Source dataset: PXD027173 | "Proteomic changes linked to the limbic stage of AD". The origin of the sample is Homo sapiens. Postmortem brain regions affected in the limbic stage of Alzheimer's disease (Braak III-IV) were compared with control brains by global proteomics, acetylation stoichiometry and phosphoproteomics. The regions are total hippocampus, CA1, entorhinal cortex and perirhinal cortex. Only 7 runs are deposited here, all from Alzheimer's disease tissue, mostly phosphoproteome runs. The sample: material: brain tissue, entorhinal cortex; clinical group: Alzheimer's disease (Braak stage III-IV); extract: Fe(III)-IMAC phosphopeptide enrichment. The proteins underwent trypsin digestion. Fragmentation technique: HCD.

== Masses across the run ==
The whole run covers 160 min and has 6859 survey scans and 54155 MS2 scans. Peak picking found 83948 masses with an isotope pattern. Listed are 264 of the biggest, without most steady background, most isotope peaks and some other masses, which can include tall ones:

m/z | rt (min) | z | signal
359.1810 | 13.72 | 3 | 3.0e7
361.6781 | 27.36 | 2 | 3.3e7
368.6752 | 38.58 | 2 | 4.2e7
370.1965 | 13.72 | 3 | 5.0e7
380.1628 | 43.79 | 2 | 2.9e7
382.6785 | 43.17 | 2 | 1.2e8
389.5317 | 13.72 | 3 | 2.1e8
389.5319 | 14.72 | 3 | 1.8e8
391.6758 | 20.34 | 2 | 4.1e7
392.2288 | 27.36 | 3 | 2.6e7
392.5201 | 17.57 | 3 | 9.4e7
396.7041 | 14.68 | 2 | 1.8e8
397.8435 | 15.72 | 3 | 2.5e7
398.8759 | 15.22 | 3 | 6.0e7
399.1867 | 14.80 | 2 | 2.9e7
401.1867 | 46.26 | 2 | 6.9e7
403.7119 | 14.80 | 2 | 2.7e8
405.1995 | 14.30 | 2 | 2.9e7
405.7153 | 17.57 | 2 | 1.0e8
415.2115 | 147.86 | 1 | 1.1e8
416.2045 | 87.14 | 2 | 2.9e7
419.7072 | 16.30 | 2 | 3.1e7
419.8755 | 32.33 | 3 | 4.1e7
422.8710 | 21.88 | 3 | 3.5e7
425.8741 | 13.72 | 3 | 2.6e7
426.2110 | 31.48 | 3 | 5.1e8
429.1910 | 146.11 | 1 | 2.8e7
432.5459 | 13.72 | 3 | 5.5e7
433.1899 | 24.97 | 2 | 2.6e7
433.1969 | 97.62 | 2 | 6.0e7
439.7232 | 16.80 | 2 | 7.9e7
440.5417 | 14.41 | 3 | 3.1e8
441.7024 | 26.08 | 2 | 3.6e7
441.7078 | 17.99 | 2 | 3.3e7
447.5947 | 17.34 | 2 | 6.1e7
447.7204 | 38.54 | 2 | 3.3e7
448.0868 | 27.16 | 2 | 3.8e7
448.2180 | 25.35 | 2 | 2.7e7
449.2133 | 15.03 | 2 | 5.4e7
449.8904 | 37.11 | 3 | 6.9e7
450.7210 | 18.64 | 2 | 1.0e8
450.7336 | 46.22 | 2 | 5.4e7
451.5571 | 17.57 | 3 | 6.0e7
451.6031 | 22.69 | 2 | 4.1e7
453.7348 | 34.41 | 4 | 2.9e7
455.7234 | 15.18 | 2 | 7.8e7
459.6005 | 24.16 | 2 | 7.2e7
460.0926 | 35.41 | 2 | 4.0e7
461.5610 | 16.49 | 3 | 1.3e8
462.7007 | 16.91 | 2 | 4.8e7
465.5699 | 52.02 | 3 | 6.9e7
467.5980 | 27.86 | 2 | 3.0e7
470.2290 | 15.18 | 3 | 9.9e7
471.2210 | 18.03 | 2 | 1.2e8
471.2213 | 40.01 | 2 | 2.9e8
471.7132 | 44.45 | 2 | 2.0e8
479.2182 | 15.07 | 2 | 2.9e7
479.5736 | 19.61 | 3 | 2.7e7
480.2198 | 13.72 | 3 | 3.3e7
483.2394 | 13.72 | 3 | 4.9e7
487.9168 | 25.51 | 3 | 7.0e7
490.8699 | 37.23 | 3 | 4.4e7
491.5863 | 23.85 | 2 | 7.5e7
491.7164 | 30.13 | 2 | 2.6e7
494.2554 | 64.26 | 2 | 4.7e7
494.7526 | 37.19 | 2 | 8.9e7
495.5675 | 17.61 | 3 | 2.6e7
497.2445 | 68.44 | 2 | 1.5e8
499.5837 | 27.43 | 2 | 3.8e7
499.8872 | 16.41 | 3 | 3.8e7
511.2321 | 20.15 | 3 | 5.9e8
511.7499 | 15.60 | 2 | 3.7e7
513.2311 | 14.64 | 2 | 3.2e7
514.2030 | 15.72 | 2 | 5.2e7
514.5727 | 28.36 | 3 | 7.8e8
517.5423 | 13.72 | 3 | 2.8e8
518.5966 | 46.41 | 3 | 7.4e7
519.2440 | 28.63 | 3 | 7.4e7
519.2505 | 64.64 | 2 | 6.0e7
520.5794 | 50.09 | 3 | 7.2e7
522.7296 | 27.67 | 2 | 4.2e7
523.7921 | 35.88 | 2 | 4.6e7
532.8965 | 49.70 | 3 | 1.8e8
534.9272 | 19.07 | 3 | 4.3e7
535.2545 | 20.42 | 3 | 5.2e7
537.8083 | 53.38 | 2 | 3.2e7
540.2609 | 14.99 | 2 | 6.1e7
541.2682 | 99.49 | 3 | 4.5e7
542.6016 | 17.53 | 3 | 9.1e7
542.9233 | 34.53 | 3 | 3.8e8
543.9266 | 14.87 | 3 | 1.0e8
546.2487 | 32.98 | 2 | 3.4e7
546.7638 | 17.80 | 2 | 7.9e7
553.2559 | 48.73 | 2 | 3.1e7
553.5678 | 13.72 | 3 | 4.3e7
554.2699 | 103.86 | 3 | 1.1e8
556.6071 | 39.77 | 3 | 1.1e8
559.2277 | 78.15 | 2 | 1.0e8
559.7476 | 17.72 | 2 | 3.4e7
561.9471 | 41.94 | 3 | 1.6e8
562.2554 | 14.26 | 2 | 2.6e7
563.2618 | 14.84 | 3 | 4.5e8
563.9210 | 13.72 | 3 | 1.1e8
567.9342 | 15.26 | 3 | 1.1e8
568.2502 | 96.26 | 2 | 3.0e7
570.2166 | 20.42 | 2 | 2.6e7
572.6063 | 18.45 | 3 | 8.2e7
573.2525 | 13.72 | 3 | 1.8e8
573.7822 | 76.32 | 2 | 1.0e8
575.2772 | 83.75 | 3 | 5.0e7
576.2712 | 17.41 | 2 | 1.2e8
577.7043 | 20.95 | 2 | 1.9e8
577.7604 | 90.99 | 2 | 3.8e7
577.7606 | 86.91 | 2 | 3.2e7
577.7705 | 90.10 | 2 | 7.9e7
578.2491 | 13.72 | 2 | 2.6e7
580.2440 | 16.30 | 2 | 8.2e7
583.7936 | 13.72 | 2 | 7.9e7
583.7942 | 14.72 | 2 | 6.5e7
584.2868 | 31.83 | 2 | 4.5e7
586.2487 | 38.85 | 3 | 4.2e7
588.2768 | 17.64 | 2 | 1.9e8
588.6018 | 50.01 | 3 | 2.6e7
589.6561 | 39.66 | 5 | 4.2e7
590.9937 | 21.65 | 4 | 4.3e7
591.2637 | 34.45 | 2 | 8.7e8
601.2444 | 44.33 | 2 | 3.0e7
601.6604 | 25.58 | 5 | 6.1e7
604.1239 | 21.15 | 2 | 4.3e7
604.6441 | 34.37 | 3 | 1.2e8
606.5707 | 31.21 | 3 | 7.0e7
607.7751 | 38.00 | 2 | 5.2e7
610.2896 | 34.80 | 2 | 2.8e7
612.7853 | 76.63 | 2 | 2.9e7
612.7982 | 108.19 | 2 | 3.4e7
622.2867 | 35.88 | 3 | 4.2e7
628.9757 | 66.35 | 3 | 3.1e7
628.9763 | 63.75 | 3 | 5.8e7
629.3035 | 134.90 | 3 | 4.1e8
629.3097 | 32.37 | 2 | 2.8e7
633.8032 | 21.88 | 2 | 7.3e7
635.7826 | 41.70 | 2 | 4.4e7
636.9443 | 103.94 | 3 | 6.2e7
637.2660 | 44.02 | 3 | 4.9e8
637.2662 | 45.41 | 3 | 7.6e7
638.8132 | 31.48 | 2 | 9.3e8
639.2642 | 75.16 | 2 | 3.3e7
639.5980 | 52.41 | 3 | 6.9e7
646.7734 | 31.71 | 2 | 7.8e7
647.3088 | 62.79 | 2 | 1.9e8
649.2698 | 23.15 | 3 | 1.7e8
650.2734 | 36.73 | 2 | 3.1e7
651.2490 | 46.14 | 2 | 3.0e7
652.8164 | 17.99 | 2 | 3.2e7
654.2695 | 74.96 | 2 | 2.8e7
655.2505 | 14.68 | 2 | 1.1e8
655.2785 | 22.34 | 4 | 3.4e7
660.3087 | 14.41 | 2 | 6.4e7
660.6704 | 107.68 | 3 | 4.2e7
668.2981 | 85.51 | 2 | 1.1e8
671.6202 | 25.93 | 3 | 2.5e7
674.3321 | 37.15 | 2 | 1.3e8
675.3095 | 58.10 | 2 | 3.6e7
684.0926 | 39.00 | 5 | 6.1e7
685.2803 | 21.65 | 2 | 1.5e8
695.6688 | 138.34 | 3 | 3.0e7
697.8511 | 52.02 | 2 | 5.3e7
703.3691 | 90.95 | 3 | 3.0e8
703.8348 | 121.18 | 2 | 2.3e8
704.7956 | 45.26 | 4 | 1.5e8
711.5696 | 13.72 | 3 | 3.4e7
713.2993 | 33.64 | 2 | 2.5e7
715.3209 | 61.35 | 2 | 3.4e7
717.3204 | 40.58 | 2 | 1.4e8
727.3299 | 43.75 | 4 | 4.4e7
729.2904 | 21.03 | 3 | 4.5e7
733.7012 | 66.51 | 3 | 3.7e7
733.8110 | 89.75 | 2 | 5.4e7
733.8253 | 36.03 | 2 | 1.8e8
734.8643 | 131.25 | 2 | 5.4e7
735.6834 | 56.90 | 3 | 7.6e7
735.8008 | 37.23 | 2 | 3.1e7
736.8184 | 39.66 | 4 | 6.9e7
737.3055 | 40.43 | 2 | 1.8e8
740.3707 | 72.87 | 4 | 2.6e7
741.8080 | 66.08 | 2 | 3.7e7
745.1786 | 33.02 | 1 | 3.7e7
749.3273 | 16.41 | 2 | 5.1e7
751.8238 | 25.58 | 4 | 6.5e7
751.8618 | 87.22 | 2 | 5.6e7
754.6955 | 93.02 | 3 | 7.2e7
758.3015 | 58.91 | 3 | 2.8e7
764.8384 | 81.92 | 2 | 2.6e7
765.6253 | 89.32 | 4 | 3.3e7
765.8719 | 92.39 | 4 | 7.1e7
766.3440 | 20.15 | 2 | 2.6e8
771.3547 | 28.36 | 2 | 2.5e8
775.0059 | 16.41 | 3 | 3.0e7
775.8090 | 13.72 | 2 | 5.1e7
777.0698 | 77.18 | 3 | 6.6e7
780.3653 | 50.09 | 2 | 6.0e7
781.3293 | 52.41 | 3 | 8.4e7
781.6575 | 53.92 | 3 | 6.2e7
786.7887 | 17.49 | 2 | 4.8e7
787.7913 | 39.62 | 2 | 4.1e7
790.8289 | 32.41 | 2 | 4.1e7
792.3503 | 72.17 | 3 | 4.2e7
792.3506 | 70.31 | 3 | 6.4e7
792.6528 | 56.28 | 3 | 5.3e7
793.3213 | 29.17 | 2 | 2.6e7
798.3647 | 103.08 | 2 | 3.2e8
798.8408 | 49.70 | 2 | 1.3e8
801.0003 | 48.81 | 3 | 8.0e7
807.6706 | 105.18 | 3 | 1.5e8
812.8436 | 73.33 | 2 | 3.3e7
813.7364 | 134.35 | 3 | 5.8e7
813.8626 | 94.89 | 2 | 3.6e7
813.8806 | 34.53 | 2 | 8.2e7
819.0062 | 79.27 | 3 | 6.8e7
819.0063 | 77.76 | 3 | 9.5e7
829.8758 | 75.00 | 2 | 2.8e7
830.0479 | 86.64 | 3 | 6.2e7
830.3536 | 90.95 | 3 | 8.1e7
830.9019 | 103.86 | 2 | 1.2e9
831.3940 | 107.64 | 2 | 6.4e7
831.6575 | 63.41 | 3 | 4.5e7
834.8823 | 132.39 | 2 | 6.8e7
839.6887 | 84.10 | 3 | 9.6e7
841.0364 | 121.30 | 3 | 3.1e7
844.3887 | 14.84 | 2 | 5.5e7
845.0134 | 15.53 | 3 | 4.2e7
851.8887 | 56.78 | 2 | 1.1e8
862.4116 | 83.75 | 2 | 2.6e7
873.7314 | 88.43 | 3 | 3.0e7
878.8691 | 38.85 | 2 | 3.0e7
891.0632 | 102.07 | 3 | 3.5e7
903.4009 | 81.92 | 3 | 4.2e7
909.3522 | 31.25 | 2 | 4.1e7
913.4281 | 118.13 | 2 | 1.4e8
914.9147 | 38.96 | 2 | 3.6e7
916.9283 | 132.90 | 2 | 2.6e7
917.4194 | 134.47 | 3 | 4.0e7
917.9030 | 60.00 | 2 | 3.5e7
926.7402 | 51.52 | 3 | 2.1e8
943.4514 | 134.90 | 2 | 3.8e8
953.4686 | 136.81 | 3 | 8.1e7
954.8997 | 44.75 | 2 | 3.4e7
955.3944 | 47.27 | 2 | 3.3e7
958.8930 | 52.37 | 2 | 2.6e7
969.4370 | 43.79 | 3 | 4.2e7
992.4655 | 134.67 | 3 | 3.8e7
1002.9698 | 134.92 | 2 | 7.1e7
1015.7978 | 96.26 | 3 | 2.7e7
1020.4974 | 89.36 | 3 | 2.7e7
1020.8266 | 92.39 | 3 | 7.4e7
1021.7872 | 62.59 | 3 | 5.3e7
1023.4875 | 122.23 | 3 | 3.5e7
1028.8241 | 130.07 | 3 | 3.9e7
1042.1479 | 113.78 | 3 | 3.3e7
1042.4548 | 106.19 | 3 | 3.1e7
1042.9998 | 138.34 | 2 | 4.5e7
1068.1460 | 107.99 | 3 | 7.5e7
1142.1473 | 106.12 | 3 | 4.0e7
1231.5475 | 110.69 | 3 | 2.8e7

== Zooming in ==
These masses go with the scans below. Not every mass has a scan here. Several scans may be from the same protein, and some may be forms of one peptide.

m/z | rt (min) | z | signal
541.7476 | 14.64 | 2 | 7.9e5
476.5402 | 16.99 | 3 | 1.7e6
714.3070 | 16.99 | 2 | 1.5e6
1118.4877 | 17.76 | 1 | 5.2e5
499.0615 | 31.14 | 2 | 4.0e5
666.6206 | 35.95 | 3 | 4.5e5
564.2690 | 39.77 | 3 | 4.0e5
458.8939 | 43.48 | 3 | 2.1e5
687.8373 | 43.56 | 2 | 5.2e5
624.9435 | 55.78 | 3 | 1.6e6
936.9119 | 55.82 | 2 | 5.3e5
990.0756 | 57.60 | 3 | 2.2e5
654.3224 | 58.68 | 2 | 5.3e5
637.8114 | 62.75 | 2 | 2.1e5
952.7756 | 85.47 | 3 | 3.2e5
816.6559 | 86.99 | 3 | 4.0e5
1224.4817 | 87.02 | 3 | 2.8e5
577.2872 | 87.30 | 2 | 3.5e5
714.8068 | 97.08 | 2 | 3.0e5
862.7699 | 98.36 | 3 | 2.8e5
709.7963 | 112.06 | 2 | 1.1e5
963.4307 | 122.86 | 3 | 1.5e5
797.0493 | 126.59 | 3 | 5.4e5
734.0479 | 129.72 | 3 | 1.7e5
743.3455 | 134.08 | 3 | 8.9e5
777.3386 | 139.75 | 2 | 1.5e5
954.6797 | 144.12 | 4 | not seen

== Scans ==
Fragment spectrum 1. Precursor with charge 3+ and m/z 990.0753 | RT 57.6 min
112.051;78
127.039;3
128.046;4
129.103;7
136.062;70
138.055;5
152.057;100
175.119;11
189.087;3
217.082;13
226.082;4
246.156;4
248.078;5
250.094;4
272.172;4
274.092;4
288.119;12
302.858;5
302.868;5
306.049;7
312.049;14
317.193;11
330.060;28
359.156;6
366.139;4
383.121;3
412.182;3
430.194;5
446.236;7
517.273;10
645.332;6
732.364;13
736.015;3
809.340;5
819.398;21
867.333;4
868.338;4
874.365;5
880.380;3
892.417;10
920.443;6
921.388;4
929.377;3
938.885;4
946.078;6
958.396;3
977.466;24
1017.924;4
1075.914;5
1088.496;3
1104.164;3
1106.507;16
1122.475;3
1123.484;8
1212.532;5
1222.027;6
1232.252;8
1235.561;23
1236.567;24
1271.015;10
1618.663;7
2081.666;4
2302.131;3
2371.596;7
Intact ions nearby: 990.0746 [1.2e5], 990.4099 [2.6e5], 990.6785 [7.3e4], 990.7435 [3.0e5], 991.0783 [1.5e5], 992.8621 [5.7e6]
Marked peaks: {"y1": 175.119, "a2": 189.087, "b2": 217.082, "y2": 246.156, "b3": 288.119, "y3": 317.193, "b4": 359.156, "b5-H2O": 412.182, "b5": 430.194, "y4": 446.236, "y5": 517.273, "y6": 645.332, "y7": 732.364, "y8": 819.398, "b18 2+": 867.333, "b9": 880.380, "y9": 920.443, "y10": 977.466, "y11-H2O": 1088.496, "y11": 1106.507, "b13": 1122.475, "b14": 1235.561, "b14 isotope": 1236.567}
Proposed peptides: {"SEAAAPHTDAGGGLSS[+79.9663]DEEEGTSSQAEAAR": 0.50, "SEAAAPHTDAGGGLS[+79.9663]SDEEEGTSSQAEAAR": 0.45}
These differ only in where the modification sits.

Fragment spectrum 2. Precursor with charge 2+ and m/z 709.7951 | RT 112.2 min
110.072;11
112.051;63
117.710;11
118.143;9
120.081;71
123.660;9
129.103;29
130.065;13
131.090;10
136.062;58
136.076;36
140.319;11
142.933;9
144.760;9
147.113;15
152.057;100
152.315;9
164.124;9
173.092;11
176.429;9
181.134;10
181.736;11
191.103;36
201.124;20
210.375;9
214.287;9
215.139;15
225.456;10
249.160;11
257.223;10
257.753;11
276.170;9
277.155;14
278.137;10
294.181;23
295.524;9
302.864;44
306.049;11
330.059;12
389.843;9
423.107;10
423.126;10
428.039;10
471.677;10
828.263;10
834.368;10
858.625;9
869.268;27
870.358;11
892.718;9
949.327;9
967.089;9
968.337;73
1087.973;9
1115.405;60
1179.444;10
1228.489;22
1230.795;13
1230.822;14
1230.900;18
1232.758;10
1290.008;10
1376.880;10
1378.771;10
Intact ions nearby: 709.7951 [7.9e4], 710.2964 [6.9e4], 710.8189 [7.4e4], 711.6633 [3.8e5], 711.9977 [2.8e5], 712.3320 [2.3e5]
Marked peaks: {"imm. F": 120.081, "y2-H2O": 173.092, "y2": 191.103, "b7": 869.268, "b8-H3PO4": 870.358, "b8": 968.337, "b9": 1115.405, "b10": 1228.489}
Proposed peptides: {"DRDS[+79.9663]DEAVFLTA": 0.90}

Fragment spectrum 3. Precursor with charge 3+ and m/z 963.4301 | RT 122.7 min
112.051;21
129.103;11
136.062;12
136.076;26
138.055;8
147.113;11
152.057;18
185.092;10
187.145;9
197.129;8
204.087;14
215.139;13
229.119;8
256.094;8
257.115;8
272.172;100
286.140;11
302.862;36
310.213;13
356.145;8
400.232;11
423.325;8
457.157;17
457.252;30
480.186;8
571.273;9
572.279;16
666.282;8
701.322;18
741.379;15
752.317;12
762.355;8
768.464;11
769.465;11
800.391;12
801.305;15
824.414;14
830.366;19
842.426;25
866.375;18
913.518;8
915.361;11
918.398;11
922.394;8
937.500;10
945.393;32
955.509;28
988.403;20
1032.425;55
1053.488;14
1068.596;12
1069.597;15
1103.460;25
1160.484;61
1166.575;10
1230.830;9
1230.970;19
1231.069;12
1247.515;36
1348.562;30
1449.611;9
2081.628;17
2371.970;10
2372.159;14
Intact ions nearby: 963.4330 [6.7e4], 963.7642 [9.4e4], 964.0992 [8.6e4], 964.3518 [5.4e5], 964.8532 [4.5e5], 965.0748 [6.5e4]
Marked peaks: {"a2": 187.145, "b2-H2O": 197.129, "b2": 215.139, "y2": 272.172, "int LGD": 286.140, "b3-H2O": 310.213, "y3": 400.232, "y4": 457.252, "y5": 572.279, "y6": 701.322, "y7": 830.366, "b9-H3PO4": 842.426, "y18 2+": 918.398, "b9-H2O": 922.394, "y8": 945.393, "b10-H3PO4": 955.509, "y9": 1032.425, "b10": 1053.488, "b11-H3PO4": 1068.596, "b11-H3PO4 isotope": 1069.597, "y10": 1103.460, "y11": 1160.484, "b11": 1166.575, "y12": 1247.515, "y13": 1348.562, "y14": 1449.611}
Proposed peptides: {"LTLSGS[+79.9663]DSVILGDTTTSGASDEEDGQPR": 0.45, "LTLS[+79.9663]GSDSVILGDTTTSGASDEEDGQPR": 0.30, "LTLSGSDS[+79.9663]VILGDTTTSGASDEEDGQPR": 0.20}
These differ only in where the modification sits.

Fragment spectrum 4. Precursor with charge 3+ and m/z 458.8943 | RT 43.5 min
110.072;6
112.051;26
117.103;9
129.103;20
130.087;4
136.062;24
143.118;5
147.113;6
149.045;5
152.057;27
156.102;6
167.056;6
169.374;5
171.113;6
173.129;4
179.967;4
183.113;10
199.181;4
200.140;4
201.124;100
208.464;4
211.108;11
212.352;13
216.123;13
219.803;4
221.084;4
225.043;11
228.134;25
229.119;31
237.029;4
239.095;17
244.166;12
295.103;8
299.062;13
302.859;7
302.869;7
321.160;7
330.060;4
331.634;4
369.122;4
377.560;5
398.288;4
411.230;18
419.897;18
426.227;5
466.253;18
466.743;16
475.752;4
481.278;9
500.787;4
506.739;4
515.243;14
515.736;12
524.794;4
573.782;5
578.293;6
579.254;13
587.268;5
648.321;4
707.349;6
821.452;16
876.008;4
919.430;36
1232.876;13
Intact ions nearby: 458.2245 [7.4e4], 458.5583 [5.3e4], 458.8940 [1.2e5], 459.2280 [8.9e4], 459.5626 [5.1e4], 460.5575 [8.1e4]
Marked peaks: {"y1-H2O": 129.103, "y1-NH3": 130.087, "y1": 147.113, "int VQ-CO": 200.140, "a2": 201.124, "b2-H2O": 211.108, "int VQ": 228.134, "b2": 229.119, "y2": 244.166, "y8-H3PO4 2+": 411.230, "y5-H3PO4": 481.278, "y9-H2O 2+": 515.243, "y9-NH3 2+": 515.736, "y10-H3PO4 2+": 524.794, "y10 2+": 573.782, "y5": 579.254, "y6": 707.349, "y8-H3PO4": 821.452, "y8": 919.430}
Proposed peptides: {"DLVQPDKPAS[+79.9663]PK": 0.99}

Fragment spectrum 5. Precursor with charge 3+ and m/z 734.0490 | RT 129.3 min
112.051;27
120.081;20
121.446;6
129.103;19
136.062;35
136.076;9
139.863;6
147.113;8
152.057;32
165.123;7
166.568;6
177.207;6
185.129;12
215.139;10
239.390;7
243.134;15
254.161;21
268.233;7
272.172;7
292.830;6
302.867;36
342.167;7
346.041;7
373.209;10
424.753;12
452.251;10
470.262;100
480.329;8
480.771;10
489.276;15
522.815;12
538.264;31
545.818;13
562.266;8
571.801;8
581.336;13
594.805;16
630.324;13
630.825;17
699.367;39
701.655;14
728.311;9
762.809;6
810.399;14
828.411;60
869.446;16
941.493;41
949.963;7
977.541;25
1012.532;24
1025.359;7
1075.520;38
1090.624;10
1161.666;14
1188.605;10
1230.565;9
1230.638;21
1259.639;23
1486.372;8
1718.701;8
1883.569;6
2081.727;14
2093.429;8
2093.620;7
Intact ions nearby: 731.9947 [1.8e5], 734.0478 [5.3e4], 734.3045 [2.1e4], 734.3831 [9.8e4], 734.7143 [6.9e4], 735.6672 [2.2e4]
Marked peaks: {"y1-H2O": 129.103, "y1": 147.113, "int LA": 185.129, "int EL-CO": 215.139, "int EL": 243.134, "b2": 254.161, "y3": 373.209, "b8-H3PO4 2+": 424.753, "y4-H2O": 452.251, "y4": 470.262, "b4": 480.329, "b9-H3PO4 2+": 489.276, "b9 2+": 538.264, "b10-H3PO4 2+": 545.818, "b11-H3PO4 2+": 581.336, "b10 2+": 594.805, "b11 2+": 630.324, "b11 2+ isotope": 630.825, "y6": 699.367, "y7-H2O": 810.399, "y7": 828.411, "y8": 941.493, "b9-H3PO4": 977.541, "y9": 1012.532, "b9": 1075.520, "b10-H3PO4": 1090.624, "b11-H3PO4": 1161.666, "b10": 1188.605, "b11": 1259.639}
Proposed peptides: {"RPLLLS[+79.9663]ADELALETQPPEK": 0.99}

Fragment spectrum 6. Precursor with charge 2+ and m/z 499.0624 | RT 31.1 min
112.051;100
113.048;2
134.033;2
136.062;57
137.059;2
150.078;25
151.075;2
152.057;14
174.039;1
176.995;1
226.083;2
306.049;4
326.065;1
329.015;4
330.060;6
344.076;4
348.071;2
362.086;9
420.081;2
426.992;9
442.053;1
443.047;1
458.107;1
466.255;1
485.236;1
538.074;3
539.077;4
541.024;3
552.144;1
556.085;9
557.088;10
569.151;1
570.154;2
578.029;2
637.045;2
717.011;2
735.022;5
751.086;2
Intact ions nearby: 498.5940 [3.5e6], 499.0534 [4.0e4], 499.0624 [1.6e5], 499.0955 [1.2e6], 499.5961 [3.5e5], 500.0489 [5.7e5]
Marked peaks: no ion series assigned
Proposed peptides: unidentified

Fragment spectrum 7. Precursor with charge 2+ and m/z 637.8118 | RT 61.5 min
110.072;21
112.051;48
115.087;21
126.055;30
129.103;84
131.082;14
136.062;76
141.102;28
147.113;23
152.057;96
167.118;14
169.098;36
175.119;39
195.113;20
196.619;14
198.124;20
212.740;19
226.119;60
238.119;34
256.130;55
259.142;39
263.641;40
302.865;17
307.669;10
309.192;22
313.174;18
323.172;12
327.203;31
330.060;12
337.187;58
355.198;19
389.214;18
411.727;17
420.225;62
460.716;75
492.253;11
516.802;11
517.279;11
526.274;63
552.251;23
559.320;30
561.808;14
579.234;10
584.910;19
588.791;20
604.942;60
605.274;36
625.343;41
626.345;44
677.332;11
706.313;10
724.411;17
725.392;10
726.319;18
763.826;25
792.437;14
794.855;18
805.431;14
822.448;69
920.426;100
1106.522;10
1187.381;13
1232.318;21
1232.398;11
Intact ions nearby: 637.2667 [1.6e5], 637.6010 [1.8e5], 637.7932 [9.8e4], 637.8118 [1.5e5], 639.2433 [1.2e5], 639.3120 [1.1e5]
Marked peaks: {"a2": 141.102, "b2": 169.098, "y1": 175.119, "b3-H2O": 238.119, "b3": 256.130, "a4": 327.203, "b4-H2O": 337.187, "b4": 355.198, "y8-H3PO4 2+": 411.727, "y8 2+": 460.716, "y5": 559.320, "y7-H3PO4": 725.392, "y6": 726.319, "y8-H3PO4": 822.448, "y8": 920.426, "y10": 1106.522}
Proposed peptides: {"PASVPPS[+79.9663]PSLSR": 0.95}

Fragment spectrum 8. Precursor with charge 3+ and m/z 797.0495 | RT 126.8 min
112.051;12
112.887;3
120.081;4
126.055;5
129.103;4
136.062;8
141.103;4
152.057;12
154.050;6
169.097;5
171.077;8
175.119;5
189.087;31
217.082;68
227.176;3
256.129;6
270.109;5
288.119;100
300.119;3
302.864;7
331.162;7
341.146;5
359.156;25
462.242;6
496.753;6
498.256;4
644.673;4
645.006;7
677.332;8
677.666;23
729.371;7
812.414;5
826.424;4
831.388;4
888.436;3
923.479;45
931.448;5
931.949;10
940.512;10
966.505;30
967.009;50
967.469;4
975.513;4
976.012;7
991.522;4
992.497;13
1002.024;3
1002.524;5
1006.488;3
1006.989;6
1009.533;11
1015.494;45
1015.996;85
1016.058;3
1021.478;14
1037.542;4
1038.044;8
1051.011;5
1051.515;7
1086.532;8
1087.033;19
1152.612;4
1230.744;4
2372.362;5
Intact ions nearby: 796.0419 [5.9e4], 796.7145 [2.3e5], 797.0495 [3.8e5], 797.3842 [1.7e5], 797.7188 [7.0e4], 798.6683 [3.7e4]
Marked peaks: {"imm. F": 120.081, "int AP-CO": 141.103, "int AP": 169.097, "y1": 175.119, "a2": 189.087, "b2": 217.082, "int PAS": 256.129, "b3-H2O": 270.109, "b3": 288.119, "a4": 331.162, "b4-H2O": 341.146, "b4": 359.156, "y7 2+": 462.242, "y8-H3PO4 2+": 496.753, "int PASLE": 498.256, "y5": 729.371, "y6": 826.424, "y14 2+": 831.388, "y7": 923.479, "y16 2+": 931.448, "y16 2+ isotope": 931.949, "y18-H3PO4 2+": 966.505, "y18-H3PO4 2+ isotope": 967.009, "y8-H3PO4": 992.497, "y19-H3PO4 2+": 1002.024, "y19-H3PO4 2+ isotope": 1002.524, "y18-H2O 2+": 1006.488, "y18-NH3 2+": 1006.989, "y18 2+": 1015.494, "y18 2+ isotope": 1015.996, "y20-H3PO4 2+": 1037.542, "y20-H3PO4 2+ isotope": 1038.044, "y19 2+": 1051.011, "y19 2+ isotope": 1051.515, "y20 2+": 1086.532, "y20 2+ isotope": 1087.033}
Proposed peptides: {"SEAAPASLEGGSLKS[+79.9663]PPPFFYR picked at isotope +1": 0.90}

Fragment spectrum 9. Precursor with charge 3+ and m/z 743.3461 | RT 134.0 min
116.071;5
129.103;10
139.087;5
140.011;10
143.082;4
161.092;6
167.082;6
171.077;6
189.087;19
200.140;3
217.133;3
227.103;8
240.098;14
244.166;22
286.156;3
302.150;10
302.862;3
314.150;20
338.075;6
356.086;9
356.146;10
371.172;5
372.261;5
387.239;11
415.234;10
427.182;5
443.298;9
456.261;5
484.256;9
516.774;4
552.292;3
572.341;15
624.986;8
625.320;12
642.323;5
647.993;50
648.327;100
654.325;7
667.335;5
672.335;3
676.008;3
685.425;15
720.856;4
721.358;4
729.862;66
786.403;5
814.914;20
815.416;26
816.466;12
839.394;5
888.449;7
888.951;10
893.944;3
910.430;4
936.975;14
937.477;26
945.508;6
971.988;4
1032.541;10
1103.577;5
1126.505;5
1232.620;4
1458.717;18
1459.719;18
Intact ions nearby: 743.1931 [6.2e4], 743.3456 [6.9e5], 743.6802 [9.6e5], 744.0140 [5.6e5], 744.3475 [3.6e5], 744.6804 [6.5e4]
Marked peaks: {"y1-H2O": 129.103, "a2": 161.092, "b2-H2O": 171.077, "b2": 189.087, "y2": 244.166, "int PFG": 302.150, "b3-H2O": 338.075, "b3": 356.086, "int PEE": 356.146, "y3": 372.261, "int PFGI": 415.234, "int PEEA": 427.182, "y4": 443.298, "y9 2+": 516.774, "y10 2+": 552.292, "y5": 572.341, "y17 3+": 624.986, "y17 3+ isotope": 625.320, "b7-H3PO4": 672.335, "y6": 685.425, "y13-H2O 2+": 720.856, "y13-H2O 2+ isotope": 721.358, "y13 2+": 729.862, "y14 2+": 786.403, "y15 2+": 814.914, "y15 2+ isotope": 815.416, "y7": 816.466, "y16 2+": 888.449, "y16 2+ isotope": 888.951, "y17 2+": 936.975, "y17 2+ isotope": 937.477, "y8": 945.508, "y9": 1032.541, "y10": 1103.577, "y11": 1232.620, "y13": 1458.717, "y13 isotope": 1459.719}
Proposed peptides: {"STS[+79.9663]PFGIPEEASEMLEAKPK": 0.90, "S[+79.9663]TSPFGIPEEASEMLEAKPK": 0.05}
These differ only in where the modification sits.

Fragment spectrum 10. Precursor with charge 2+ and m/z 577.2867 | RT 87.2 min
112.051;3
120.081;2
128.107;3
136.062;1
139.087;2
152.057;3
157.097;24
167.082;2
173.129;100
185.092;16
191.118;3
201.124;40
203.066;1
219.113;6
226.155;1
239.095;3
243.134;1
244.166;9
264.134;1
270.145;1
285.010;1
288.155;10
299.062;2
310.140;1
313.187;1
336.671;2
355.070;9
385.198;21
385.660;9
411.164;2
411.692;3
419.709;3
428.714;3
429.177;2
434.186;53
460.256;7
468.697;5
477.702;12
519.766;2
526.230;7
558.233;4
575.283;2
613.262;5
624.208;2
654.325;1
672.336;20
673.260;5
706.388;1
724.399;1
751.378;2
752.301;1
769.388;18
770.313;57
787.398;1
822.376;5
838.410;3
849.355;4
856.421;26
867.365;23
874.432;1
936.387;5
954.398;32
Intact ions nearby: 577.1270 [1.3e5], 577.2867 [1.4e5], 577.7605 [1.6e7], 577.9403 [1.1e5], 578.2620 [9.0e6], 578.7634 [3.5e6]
Marked peaks: {"imm. F": 120.081, "a2": 191.118, "b2": 219.113, "y7 2+": 411.692, "y7-H3PO4": 724.399, "y7": 822.376}
Proposed peptides: {"AFLPVTS[+79.9663]PNK": 0.45, "AFLPVT[+79.9663]SPNK": 0.05, "AFLPVTS[+79.9663]NPK": 0.05}

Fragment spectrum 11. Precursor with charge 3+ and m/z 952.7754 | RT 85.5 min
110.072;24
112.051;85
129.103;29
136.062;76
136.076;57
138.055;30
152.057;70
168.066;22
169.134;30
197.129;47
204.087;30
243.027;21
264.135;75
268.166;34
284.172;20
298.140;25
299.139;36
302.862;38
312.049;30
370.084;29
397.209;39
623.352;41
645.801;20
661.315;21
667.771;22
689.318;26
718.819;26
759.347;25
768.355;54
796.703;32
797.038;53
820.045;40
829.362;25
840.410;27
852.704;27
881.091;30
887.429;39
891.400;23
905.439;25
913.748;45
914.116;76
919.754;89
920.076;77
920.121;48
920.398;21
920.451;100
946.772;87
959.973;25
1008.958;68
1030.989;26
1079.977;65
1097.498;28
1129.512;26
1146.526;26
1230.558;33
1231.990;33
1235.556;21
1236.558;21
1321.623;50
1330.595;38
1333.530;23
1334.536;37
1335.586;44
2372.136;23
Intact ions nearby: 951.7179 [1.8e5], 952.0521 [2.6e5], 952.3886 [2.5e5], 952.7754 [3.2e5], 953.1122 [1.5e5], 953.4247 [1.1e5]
Marked peaks: {"imm. H": 110.072, "y1-H2O": 129.103, "imm. Y": 136.076, "a2": 169.134, "b2": 197.129, "b3": 268.166, "y2": 284.172, "int PAE": 298.140, "b4": 397.209, "y5": 623.352, "b13 2+": 645.801, "y11 2+": 661.315, "b14 2+": 689.318, "b16-H2O 2+": 759.347, "b16 2+": 768.355, "b9": 840.410, "y7": 891.400, "y26 3+": 919.754, "precursor-H3PO4 3+": 920.121, "precursor-H3PO4 3+ isotope": 920.451, "precursor-H2O 3+": 946.772, "y18-H3PO4 2+": 959.973, "y18 2+": 1008.958, "y11": 1321.623, "y25 2+": 1330.595}
Proposed peptides: {"VPAEGSEGLPESHSGTPGYLTS[+79.9663]PELHK": 0.75, "VPAEGSEGLPESHSGTPGYLT[+79.9663]SPELHK": 0.10}
These differ only in where the modification sits.

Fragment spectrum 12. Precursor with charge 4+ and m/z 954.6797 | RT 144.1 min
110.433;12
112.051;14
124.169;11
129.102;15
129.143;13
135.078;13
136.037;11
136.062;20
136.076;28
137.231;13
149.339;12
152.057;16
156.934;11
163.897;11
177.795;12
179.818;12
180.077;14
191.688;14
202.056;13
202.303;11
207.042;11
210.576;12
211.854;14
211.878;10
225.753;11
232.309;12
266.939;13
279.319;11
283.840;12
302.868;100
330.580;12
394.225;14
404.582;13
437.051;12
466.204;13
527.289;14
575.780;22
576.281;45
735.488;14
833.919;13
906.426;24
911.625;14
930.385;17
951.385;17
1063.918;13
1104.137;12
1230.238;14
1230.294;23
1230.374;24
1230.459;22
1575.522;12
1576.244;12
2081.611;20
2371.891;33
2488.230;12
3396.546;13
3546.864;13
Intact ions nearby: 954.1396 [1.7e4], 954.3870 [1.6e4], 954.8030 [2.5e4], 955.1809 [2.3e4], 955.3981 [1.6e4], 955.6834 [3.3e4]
Marked peaks: no ion series assigned
Proposed peptides: unassigned

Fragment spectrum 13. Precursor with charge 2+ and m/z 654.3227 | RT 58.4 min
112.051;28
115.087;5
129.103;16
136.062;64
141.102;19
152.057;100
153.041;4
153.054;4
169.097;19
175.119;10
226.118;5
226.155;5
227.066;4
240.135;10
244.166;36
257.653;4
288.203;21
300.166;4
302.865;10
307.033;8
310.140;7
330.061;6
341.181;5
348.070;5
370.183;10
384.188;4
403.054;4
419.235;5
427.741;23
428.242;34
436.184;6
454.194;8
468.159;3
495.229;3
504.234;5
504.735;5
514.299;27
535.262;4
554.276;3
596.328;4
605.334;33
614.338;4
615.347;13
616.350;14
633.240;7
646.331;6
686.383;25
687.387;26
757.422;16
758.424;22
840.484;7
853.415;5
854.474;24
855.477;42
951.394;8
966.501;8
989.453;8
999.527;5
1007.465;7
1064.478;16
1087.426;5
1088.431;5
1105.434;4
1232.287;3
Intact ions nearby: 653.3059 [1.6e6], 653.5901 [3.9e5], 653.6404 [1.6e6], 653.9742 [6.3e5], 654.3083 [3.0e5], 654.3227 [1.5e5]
Marked peaks: {"y1-H2O": 129.103, "y2-H2O": 226.155, "y2": 244.166, "b4-H3PO4": 370.183, "b4": 468.159, "precursor-H3PO4 2+": 605.334, "y8": 840.484, "b9-H3PO4": 853.415, "b9": 951.394, "b10-H3PO4": 966.501, "b10": 1064.478}
Proposed peptides: {"RGSS[+79.9663]PGSLEIPK": 0.70, "RGS[+79.9663]SPGSLEIPK": 0.20}
These differ only in where the modification sits.

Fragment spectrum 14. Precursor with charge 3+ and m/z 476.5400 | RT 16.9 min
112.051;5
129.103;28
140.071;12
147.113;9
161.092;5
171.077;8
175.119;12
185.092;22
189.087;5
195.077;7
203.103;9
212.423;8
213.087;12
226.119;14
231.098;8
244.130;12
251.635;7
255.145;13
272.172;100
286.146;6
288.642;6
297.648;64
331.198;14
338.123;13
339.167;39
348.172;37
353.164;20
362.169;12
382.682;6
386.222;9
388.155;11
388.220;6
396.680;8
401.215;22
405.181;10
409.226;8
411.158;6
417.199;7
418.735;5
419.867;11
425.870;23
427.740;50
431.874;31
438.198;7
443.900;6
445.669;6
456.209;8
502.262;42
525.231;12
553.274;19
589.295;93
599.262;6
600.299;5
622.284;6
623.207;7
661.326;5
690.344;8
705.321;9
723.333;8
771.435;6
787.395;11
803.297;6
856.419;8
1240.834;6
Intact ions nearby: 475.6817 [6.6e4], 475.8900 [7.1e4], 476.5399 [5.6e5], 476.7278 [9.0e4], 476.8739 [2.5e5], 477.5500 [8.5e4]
Marked peaks: {"y1": 175.119, "a2": 203.103, "b2-H2O": 213.087, "b2": 231.098, "y4 2+": 251.635, "y2-NH3": 255.145, "y2": 272.172, "y5-H2O 2+": 286.146, "y3": 401.215, "b7-H2O 2+": 411.158, "b4-H2O": 456.209, "y4": 502.262, "y5": 589.295, "y10 2+": 599.262, "b5-H2O": 623.207, "y6": 690.344, "y7": 787.395, "y8-H3PO4": 856.419}
Proposed peptides: {"ETDKS[+79.9663]PTSTEPR": 0.98}

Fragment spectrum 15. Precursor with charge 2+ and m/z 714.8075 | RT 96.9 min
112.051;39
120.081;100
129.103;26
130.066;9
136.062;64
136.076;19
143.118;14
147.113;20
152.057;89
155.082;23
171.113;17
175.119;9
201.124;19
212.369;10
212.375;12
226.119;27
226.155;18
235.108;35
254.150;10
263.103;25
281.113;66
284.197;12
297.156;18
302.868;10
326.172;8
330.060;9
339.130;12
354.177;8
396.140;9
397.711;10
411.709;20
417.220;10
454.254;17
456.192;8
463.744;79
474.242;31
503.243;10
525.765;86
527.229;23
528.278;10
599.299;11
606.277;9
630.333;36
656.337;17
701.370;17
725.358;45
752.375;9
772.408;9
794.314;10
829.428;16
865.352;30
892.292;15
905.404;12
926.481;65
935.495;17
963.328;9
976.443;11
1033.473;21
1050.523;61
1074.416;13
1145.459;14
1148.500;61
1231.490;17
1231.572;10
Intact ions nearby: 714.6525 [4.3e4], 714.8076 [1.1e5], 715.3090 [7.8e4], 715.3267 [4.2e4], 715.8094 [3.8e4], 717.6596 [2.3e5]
Marked peaks: {"imm. F": 120.081, "y2-H2O": 263.103, "y2": 281.113, "int PLD": 326.172, "y3": 396.140, "b8-H3PO4 2+": 411.709, "b10-H3PO4 2+": 525.765, "b4": 528.278, "b11-H3PO4 2+": 599.299, "y5": 606.277, "b6": 656.337, "b7-H3PO4": 725.358, "b9-H3PO4": 935.495, "b9": 1033.473, "b10-H3PO4": 1050.523, "b10": 1148.500}
Proposed peptides: {"LREEGAS[+79.9663]PLDFD": 0.99}

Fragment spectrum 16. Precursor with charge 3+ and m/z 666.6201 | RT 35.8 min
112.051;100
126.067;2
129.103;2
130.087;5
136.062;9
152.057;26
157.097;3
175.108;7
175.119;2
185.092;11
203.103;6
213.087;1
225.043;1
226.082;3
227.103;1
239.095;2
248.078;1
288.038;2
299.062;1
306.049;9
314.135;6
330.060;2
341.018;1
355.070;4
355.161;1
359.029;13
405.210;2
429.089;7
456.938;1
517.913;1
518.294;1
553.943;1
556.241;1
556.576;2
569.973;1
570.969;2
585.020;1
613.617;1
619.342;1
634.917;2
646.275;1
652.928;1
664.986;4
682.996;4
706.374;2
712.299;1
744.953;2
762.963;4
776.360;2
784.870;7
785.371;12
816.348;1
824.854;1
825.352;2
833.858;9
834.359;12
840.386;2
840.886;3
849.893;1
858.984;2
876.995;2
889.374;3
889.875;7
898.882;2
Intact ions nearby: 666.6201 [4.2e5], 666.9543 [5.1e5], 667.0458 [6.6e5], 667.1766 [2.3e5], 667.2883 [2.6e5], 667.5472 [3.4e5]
Marked peaks: {"a2": 175.108, "y1": 175.119, "b2-H2O": 185.092, "b2": 203.103, "b3-H2O": 314.135, "int PEQ": 355.161, "y3": 405.210, "y4": 518.294, "y14 3+": 556.241, "y14 3+ isotope": 556.576, "y5": 619.342, "y6": 706.374, "y12-NH3 2+": 712.299, "y14-H3PO4 2+": 784.870, "y14-H3PO4 2+ isotope": 785.371, "y14-H2O 2+": 824.854, "y14-NH3 2+": 825.352, "y14 2+": 833.858, "y14 2+ isotope": 834.359, "y15-H2O 2+": 889.374, "y15-H2O 2+ isotope": 889.875}
Proposed peptides: {"TTEPEQSHS[+79.9663]NTSTLTER": 0.35, "TTEPEQSHSNT[+79.9663]STLTER": 0.30, "TTEPEQS[+79.9663]HSNTSTLTER": 0.20}
These differ only in where the modification sits.

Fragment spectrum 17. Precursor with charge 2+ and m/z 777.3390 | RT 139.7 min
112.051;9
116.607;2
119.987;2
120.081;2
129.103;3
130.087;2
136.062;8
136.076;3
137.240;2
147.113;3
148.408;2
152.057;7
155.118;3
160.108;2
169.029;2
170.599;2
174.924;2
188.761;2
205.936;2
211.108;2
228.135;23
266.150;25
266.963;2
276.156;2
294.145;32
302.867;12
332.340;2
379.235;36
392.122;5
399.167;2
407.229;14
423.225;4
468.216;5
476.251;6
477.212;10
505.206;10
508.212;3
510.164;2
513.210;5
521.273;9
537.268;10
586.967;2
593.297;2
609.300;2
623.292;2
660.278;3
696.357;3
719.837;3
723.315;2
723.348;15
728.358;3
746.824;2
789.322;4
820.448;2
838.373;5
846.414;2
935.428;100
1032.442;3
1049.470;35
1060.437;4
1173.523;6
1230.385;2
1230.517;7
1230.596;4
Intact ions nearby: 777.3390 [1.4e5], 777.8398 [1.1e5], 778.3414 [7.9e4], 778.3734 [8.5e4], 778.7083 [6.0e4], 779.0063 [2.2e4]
Marked peaks: {"imm. F": 120.081, "y1-H2O": 129.103, "y1-NH3": 130.087, "y1": 147.113, "int IN": 228.135, "y2": 276.156, "b3-H3PO4": 294.145, "b3": 392.122, "int PDW": 399.167, "b4-H3PO4": 407.229, "y3": 423.225, "y7 2+": 468.216, "a4": 477.212, "b4": 505.206, "int NPDW": 513.210, "b5-H3PO4": 521.273, "y4": 537.268, "int PDWNF": 660.278, "y5": 723.348, "int PDWNFE": 789.322, "y6": 838.373, "y7": 935.428, "y8-NH3": 1032.442, "y8": 1049.470}
Proposed peptides: {"[-17.0265]-QS[+79.9663]IINPDWNFEK": 0.99}

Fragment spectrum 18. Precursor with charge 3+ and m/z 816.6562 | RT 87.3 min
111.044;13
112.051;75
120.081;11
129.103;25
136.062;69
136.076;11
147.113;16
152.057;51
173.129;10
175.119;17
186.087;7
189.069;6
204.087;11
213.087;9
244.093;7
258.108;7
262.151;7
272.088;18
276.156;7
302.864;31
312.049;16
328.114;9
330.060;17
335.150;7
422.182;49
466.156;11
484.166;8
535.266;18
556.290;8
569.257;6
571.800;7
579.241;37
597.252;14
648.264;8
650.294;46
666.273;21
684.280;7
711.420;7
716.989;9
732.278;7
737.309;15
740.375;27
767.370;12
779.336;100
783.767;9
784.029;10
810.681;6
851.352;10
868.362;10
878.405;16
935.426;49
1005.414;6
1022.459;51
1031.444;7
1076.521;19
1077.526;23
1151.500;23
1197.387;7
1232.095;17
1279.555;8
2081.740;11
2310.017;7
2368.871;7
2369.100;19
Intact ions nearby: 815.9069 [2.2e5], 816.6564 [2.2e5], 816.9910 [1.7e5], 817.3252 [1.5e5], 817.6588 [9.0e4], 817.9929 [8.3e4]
Marked peaks: {"y1": 175.119, "b3-H2O": 272.088, "int DPD": 328.114, "y2": 335.150, "y3": 422.182, "b5-H2O": 484.166, "y4": 535.266, "b6-H2O": 597.252, "y5": 650.294, "b7-H2O": 684.280, "y6": 779.336, "y16-H3PO4 2+": 868.362, "y7": 878.405, "y8": 935.426, "y9": 1022.459, "y10": 1151.500, "y11": 1279.555}
Proposed peptides: {"SSDPDLSANS[+79.9663]DQESGVEDLSC[+57.0215]R": 0.75, "SSDPDLS[+79.9663]ANSDQESGVEDLSC[+57.0215]R": 0.10, "SS[+79.9663]DPDLSANSDQESGVEDLSC[+57.0215]R": 0.05, "S[+79.9663]SDPDLSANSDQESGVEDLSC[+57.0215]R": 0.05}
These differ only in where the modification sits.

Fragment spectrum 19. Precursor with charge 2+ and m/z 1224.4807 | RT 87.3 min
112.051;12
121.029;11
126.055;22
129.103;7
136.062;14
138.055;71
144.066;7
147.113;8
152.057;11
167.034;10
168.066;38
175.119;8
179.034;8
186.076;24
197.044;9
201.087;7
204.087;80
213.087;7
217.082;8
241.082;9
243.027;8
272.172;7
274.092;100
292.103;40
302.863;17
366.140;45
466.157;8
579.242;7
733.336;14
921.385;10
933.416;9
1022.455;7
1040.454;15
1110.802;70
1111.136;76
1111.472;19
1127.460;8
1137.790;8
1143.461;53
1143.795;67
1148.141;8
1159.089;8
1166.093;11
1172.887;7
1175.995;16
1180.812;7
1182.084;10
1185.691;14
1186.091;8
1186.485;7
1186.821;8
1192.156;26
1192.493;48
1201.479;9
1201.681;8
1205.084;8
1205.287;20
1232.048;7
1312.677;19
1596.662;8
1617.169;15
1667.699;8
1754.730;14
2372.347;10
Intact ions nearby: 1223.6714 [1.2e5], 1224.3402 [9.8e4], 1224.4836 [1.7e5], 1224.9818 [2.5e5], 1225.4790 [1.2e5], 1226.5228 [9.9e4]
Marked peaks: {"y1": 175.119, "y9": 1022.455}
Proposed peptides: {"S[+79.9663]SDPDLSANSDQESGVEDLSC[+57.0215]R": 0.40, "SSDPDLSANSDQESGVEDLS[+79.9663]C[+57.0215]R": 0.05}
These differ only in where the modification sits.

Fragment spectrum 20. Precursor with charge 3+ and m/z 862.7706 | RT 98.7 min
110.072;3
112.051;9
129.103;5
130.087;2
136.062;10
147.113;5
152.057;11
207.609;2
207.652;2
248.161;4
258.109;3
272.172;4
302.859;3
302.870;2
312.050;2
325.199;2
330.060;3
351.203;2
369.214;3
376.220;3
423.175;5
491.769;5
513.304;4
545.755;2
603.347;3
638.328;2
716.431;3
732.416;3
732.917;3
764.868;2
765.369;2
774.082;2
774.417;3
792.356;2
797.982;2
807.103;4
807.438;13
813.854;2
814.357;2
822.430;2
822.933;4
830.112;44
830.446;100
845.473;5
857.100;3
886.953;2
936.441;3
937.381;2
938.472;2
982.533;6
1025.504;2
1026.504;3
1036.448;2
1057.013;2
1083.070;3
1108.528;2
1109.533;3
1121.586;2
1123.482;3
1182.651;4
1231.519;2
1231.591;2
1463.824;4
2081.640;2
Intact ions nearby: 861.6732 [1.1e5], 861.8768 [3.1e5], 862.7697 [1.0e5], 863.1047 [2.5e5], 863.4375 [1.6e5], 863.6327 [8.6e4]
Marked peaks: {"imm. H": 110.072, "y1-H2O": 129.103, "y1-NH3": 130.087, "y1": 147.113, "y2": 248.161, "b3-H3PO4": 325.199, "int SPAI": 369.214, "y4": 376.220, "b3": 423.175, "y10 2+": 491.769, "y7": 603.347, "b6-H3PO4": 638.328, "y8": 716.431, "y15 2+": 732.416, "y15 2+ isotope": 732.917, "y23 3+": 774.082, "y23 3+ isotope": 774.417, "y24 3+": 807.103, "b16-H3PO4 2+": 822.430, "b16-H3PO4 2+ isotope": 822.933, "precursor-H3PO4 3+": 830.112, "precursor-H3PO4 3+ isotope": 830.446, "y9": 845.473, "precursor-NH3 3+": 857.100, "b17-H3PO4 2+": 886.953, "b8": 937.381, "b9-H3PO4": 938.472, "y10": 982.533, "b10-H3PO4": 1025.504, "b10-H3PO4 isotope": 1026.504, "b9": 1036.448, "b10": 1123.482, "y12": 1182.651, "y15": 1463.824}
Proposed peptides: {"S[+79.9663]VRPTDSNVSPAISIHEIGAVGATK": 0.98}

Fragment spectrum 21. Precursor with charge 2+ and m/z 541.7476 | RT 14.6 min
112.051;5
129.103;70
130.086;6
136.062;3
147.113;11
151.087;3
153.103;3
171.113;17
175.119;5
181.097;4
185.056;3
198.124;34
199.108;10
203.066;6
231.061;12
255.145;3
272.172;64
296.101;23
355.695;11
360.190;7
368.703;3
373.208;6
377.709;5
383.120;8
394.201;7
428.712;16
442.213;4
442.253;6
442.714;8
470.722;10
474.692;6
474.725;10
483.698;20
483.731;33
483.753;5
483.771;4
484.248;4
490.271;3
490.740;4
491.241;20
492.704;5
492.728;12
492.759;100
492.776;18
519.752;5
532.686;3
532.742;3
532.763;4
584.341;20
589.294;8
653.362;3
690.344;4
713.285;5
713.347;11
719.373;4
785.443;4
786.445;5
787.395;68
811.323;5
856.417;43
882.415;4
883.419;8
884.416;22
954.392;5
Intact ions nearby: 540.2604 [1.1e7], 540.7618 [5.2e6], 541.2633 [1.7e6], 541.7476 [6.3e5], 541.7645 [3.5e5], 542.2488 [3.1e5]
Against scan 14, this peptide measures about 345.12 Da lighter. The peaks in common include that scan's y1, y2, y5, y6 and y7.
Marked peaks: {"int PT-CO": 171.113, "y1": 175.119, "int PT-H2O": 181.097, "b2-H3PO4": 198.124, "int PT": 199.108, "y2-NH3": 255.145, "y2": 272.172, "b2": 296.101, "y7 2+": 394.201, "y8-H3PO4 2+": 428.712, "y4-H2O": 484.248, "precursor-H3PO4 2+": 492.759, "precursor-H2O 2+": 532.742, "y5": 589.294, "y6": 690.344, "b7-H3PO4": 713.347, "y7": 787.395, "b7": 811.323, "y8-H3PO4": 856.417, "y8": 954.392}
Proposed peptides: {"KS[+79.9663]PTSTEPR": 0.99}

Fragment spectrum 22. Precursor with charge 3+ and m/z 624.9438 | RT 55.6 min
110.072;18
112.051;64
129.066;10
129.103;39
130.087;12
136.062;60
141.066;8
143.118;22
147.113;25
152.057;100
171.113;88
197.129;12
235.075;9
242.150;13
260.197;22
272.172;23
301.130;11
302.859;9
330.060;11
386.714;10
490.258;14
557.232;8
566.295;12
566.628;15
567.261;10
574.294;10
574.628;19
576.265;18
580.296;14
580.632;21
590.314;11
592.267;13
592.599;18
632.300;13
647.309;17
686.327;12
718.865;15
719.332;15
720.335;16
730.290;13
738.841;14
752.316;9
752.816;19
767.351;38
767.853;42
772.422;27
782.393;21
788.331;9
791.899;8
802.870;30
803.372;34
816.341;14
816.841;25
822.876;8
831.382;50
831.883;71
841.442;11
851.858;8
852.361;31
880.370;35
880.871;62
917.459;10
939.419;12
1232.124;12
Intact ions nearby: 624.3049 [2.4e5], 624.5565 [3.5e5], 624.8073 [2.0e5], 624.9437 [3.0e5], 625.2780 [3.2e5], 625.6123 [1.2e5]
Marked peaks: {"y1-H2O": 129.103, "y1-NH3": 130.087, "a2": 143.118, "y1": 147.113, "b2": 171.113, "b3": 242.150, "y2": 260.197, "y7 2+": 386.714, "y11 2+": 647.309, "y14-H3PO4 2+": 738.841, "y15-H3PO4 2+": 767.351, "y15-H3PO4 2+ isotope": 767.853, "y7": 772.422, "y16-H3PO4 2+": 802.870, "y16-H3PO4 2+ isotope": 803.372, "y15 2+": 816.341, "y15 2+ isotope": 816.841, "y17-H3PO4 2+": 831.382, "y17-H3PO4 2+ isotope": 831.883, "y8-H3PO4": 841.442, "y16 2+": 851.858, "y17 2+": 880.370, "y17 2+ isotope": 880.871, "y8": 939.419}
Proposed peptides: {"LGAGGGS[+79.9663]PEKS[+79.9663]PSAQELK": 0.98}

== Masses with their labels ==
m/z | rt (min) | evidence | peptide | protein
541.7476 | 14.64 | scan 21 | KS[+79.9663]PTSTEPR | CCSAP
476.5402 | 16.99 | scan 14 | ETDKS[+79.9663]PTSTEPR | CCSAP
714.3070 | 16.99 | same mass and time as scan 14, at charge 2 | ETDKS[+79.9663]PTSTEPR | CCSAP
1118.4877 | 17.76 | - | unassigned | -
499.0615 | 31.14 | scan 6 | unassigned | -
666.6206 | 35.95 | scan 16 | TTEPEQSHS[+79.9663]NTSTLTER (site uncertain) | RALGAPA1 (or a close relative)
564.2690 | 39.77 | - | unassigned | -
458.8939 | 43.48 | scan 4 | DLVQPDKPAS[+79.9663]PK | ZC3H14
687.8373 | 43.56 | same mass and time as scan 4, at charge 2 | DLVQPDKPAS[+79.9663]PK | ZC3H14
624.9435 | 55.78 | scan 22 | LGAGGGS[+79.9663]PEKS[+79.9663]PSAQELK | STUB1
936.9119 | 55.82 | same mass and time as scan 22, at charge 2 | LGAGGGS[+79.9663]PEKS[+79.9663]PSAQELK | STUB1
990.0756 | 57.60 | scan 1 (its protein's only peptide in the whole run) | SEAAAPHTDAGGGLSS[+79.9663]DEEEGTSSQAEAAR (site uncertain) | XPC (rests on one peptide)
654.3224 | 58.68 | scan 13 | RGSS[+79.9663]PGSLEIPK (site uncertain) | RALGAPA1 (or a close relative)
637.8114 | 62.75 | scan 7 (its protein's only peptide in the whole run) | PASVPPS[+79.9663]PSLSR | GYS1 (rests on one peptide)
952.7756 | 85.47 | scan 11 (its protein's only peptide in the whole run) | VPAEGSEGLPESHSGTPGYLTS[+79.9663]PELHK (site uncertain) | EPG5 (rests on one peptide)
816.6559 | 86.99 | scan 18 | SSDPDLSANS[+79.9663]DQESGVEDLSC[+57.0215]R (site uncertain) | MTMR7
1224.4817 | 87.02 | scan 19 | S[+79.9663]SDPDLSANSDQESGVEDLSC[+57.0215]R (only a guess) | MTMR7, if the peptide is right
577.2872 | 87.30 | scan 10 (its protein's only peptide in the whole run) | AFLPVTS[+79.9663]PNK (only a guess) | CD83, if the peptide is right (rests on one peptide)
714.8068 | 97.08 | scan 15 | LREEGAS[+79.9663]PLDFD | NSF
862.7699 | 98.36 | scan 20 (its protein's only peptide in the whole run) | S[+79.9663]VRPTDSNVSPAISIHEIGAVGATK | PHKA1 (rests on one peptide)
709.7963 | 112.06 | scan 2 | DRDS[+79.9663]DEAVFLTA | MTMR7
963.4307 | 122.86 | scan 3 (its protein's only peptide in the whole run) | LTLSGS[+79.9663]DSVILGDTTTSGASDEEDGQPR (site uncertain) | SERINC3 (rests on one peptide)
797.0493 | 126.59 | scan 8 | SEAAPASLEGGSLKS[+79.9663]PPPFFYR picked at isotope +1 | SSH1
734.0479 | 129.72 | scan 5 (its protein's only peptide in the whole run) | RPLLLS[+79.9663]ADELALETQPPEK | MFSD4A (rests on one peptide)
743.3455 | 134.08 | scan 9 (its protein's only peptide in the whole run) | STS[+79.9663]PFGIPEEASEMLEAKPK (site uncertain) | GPRASP2 (rests on one peptide)
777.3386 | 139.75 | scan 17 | [-17.0265]-QS[+79.9663]IINPDWNFEK | NSF
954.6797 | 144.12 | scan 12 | unassigned | -

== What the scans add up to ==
- Scans 2 and 18: 2 peptides of Phosphatidylinositol-3-phosphate phosphatase MTMR7 (MTMR7, Q9Y216). These scans cover residues 612-633 and 649-660 of its 660 residues. Scan 19 may belong here too.
- Scans 13 and 16: 2 peptides of Isoform 3 of Ral GTPase-activating protein subunit alpha-1 (RALGAPA1, Q6GYQ0-3). These scans cover residues 360-376 and 905-916 of its 1104 residues. Each could also come from a close relative.
- Scans 14 and 21: 2 peptides of Centriole, cilia and spindle-associated protein (CCSAP, Q6IQ19). These scans cover residues 141-152 of its 270 residues.
- Scans 15 and 17: 2 peptides of Vesicle-fusing ATPase (NSF, P46459). These scans cover residues 206-217 and 733-744 of its 744 residues.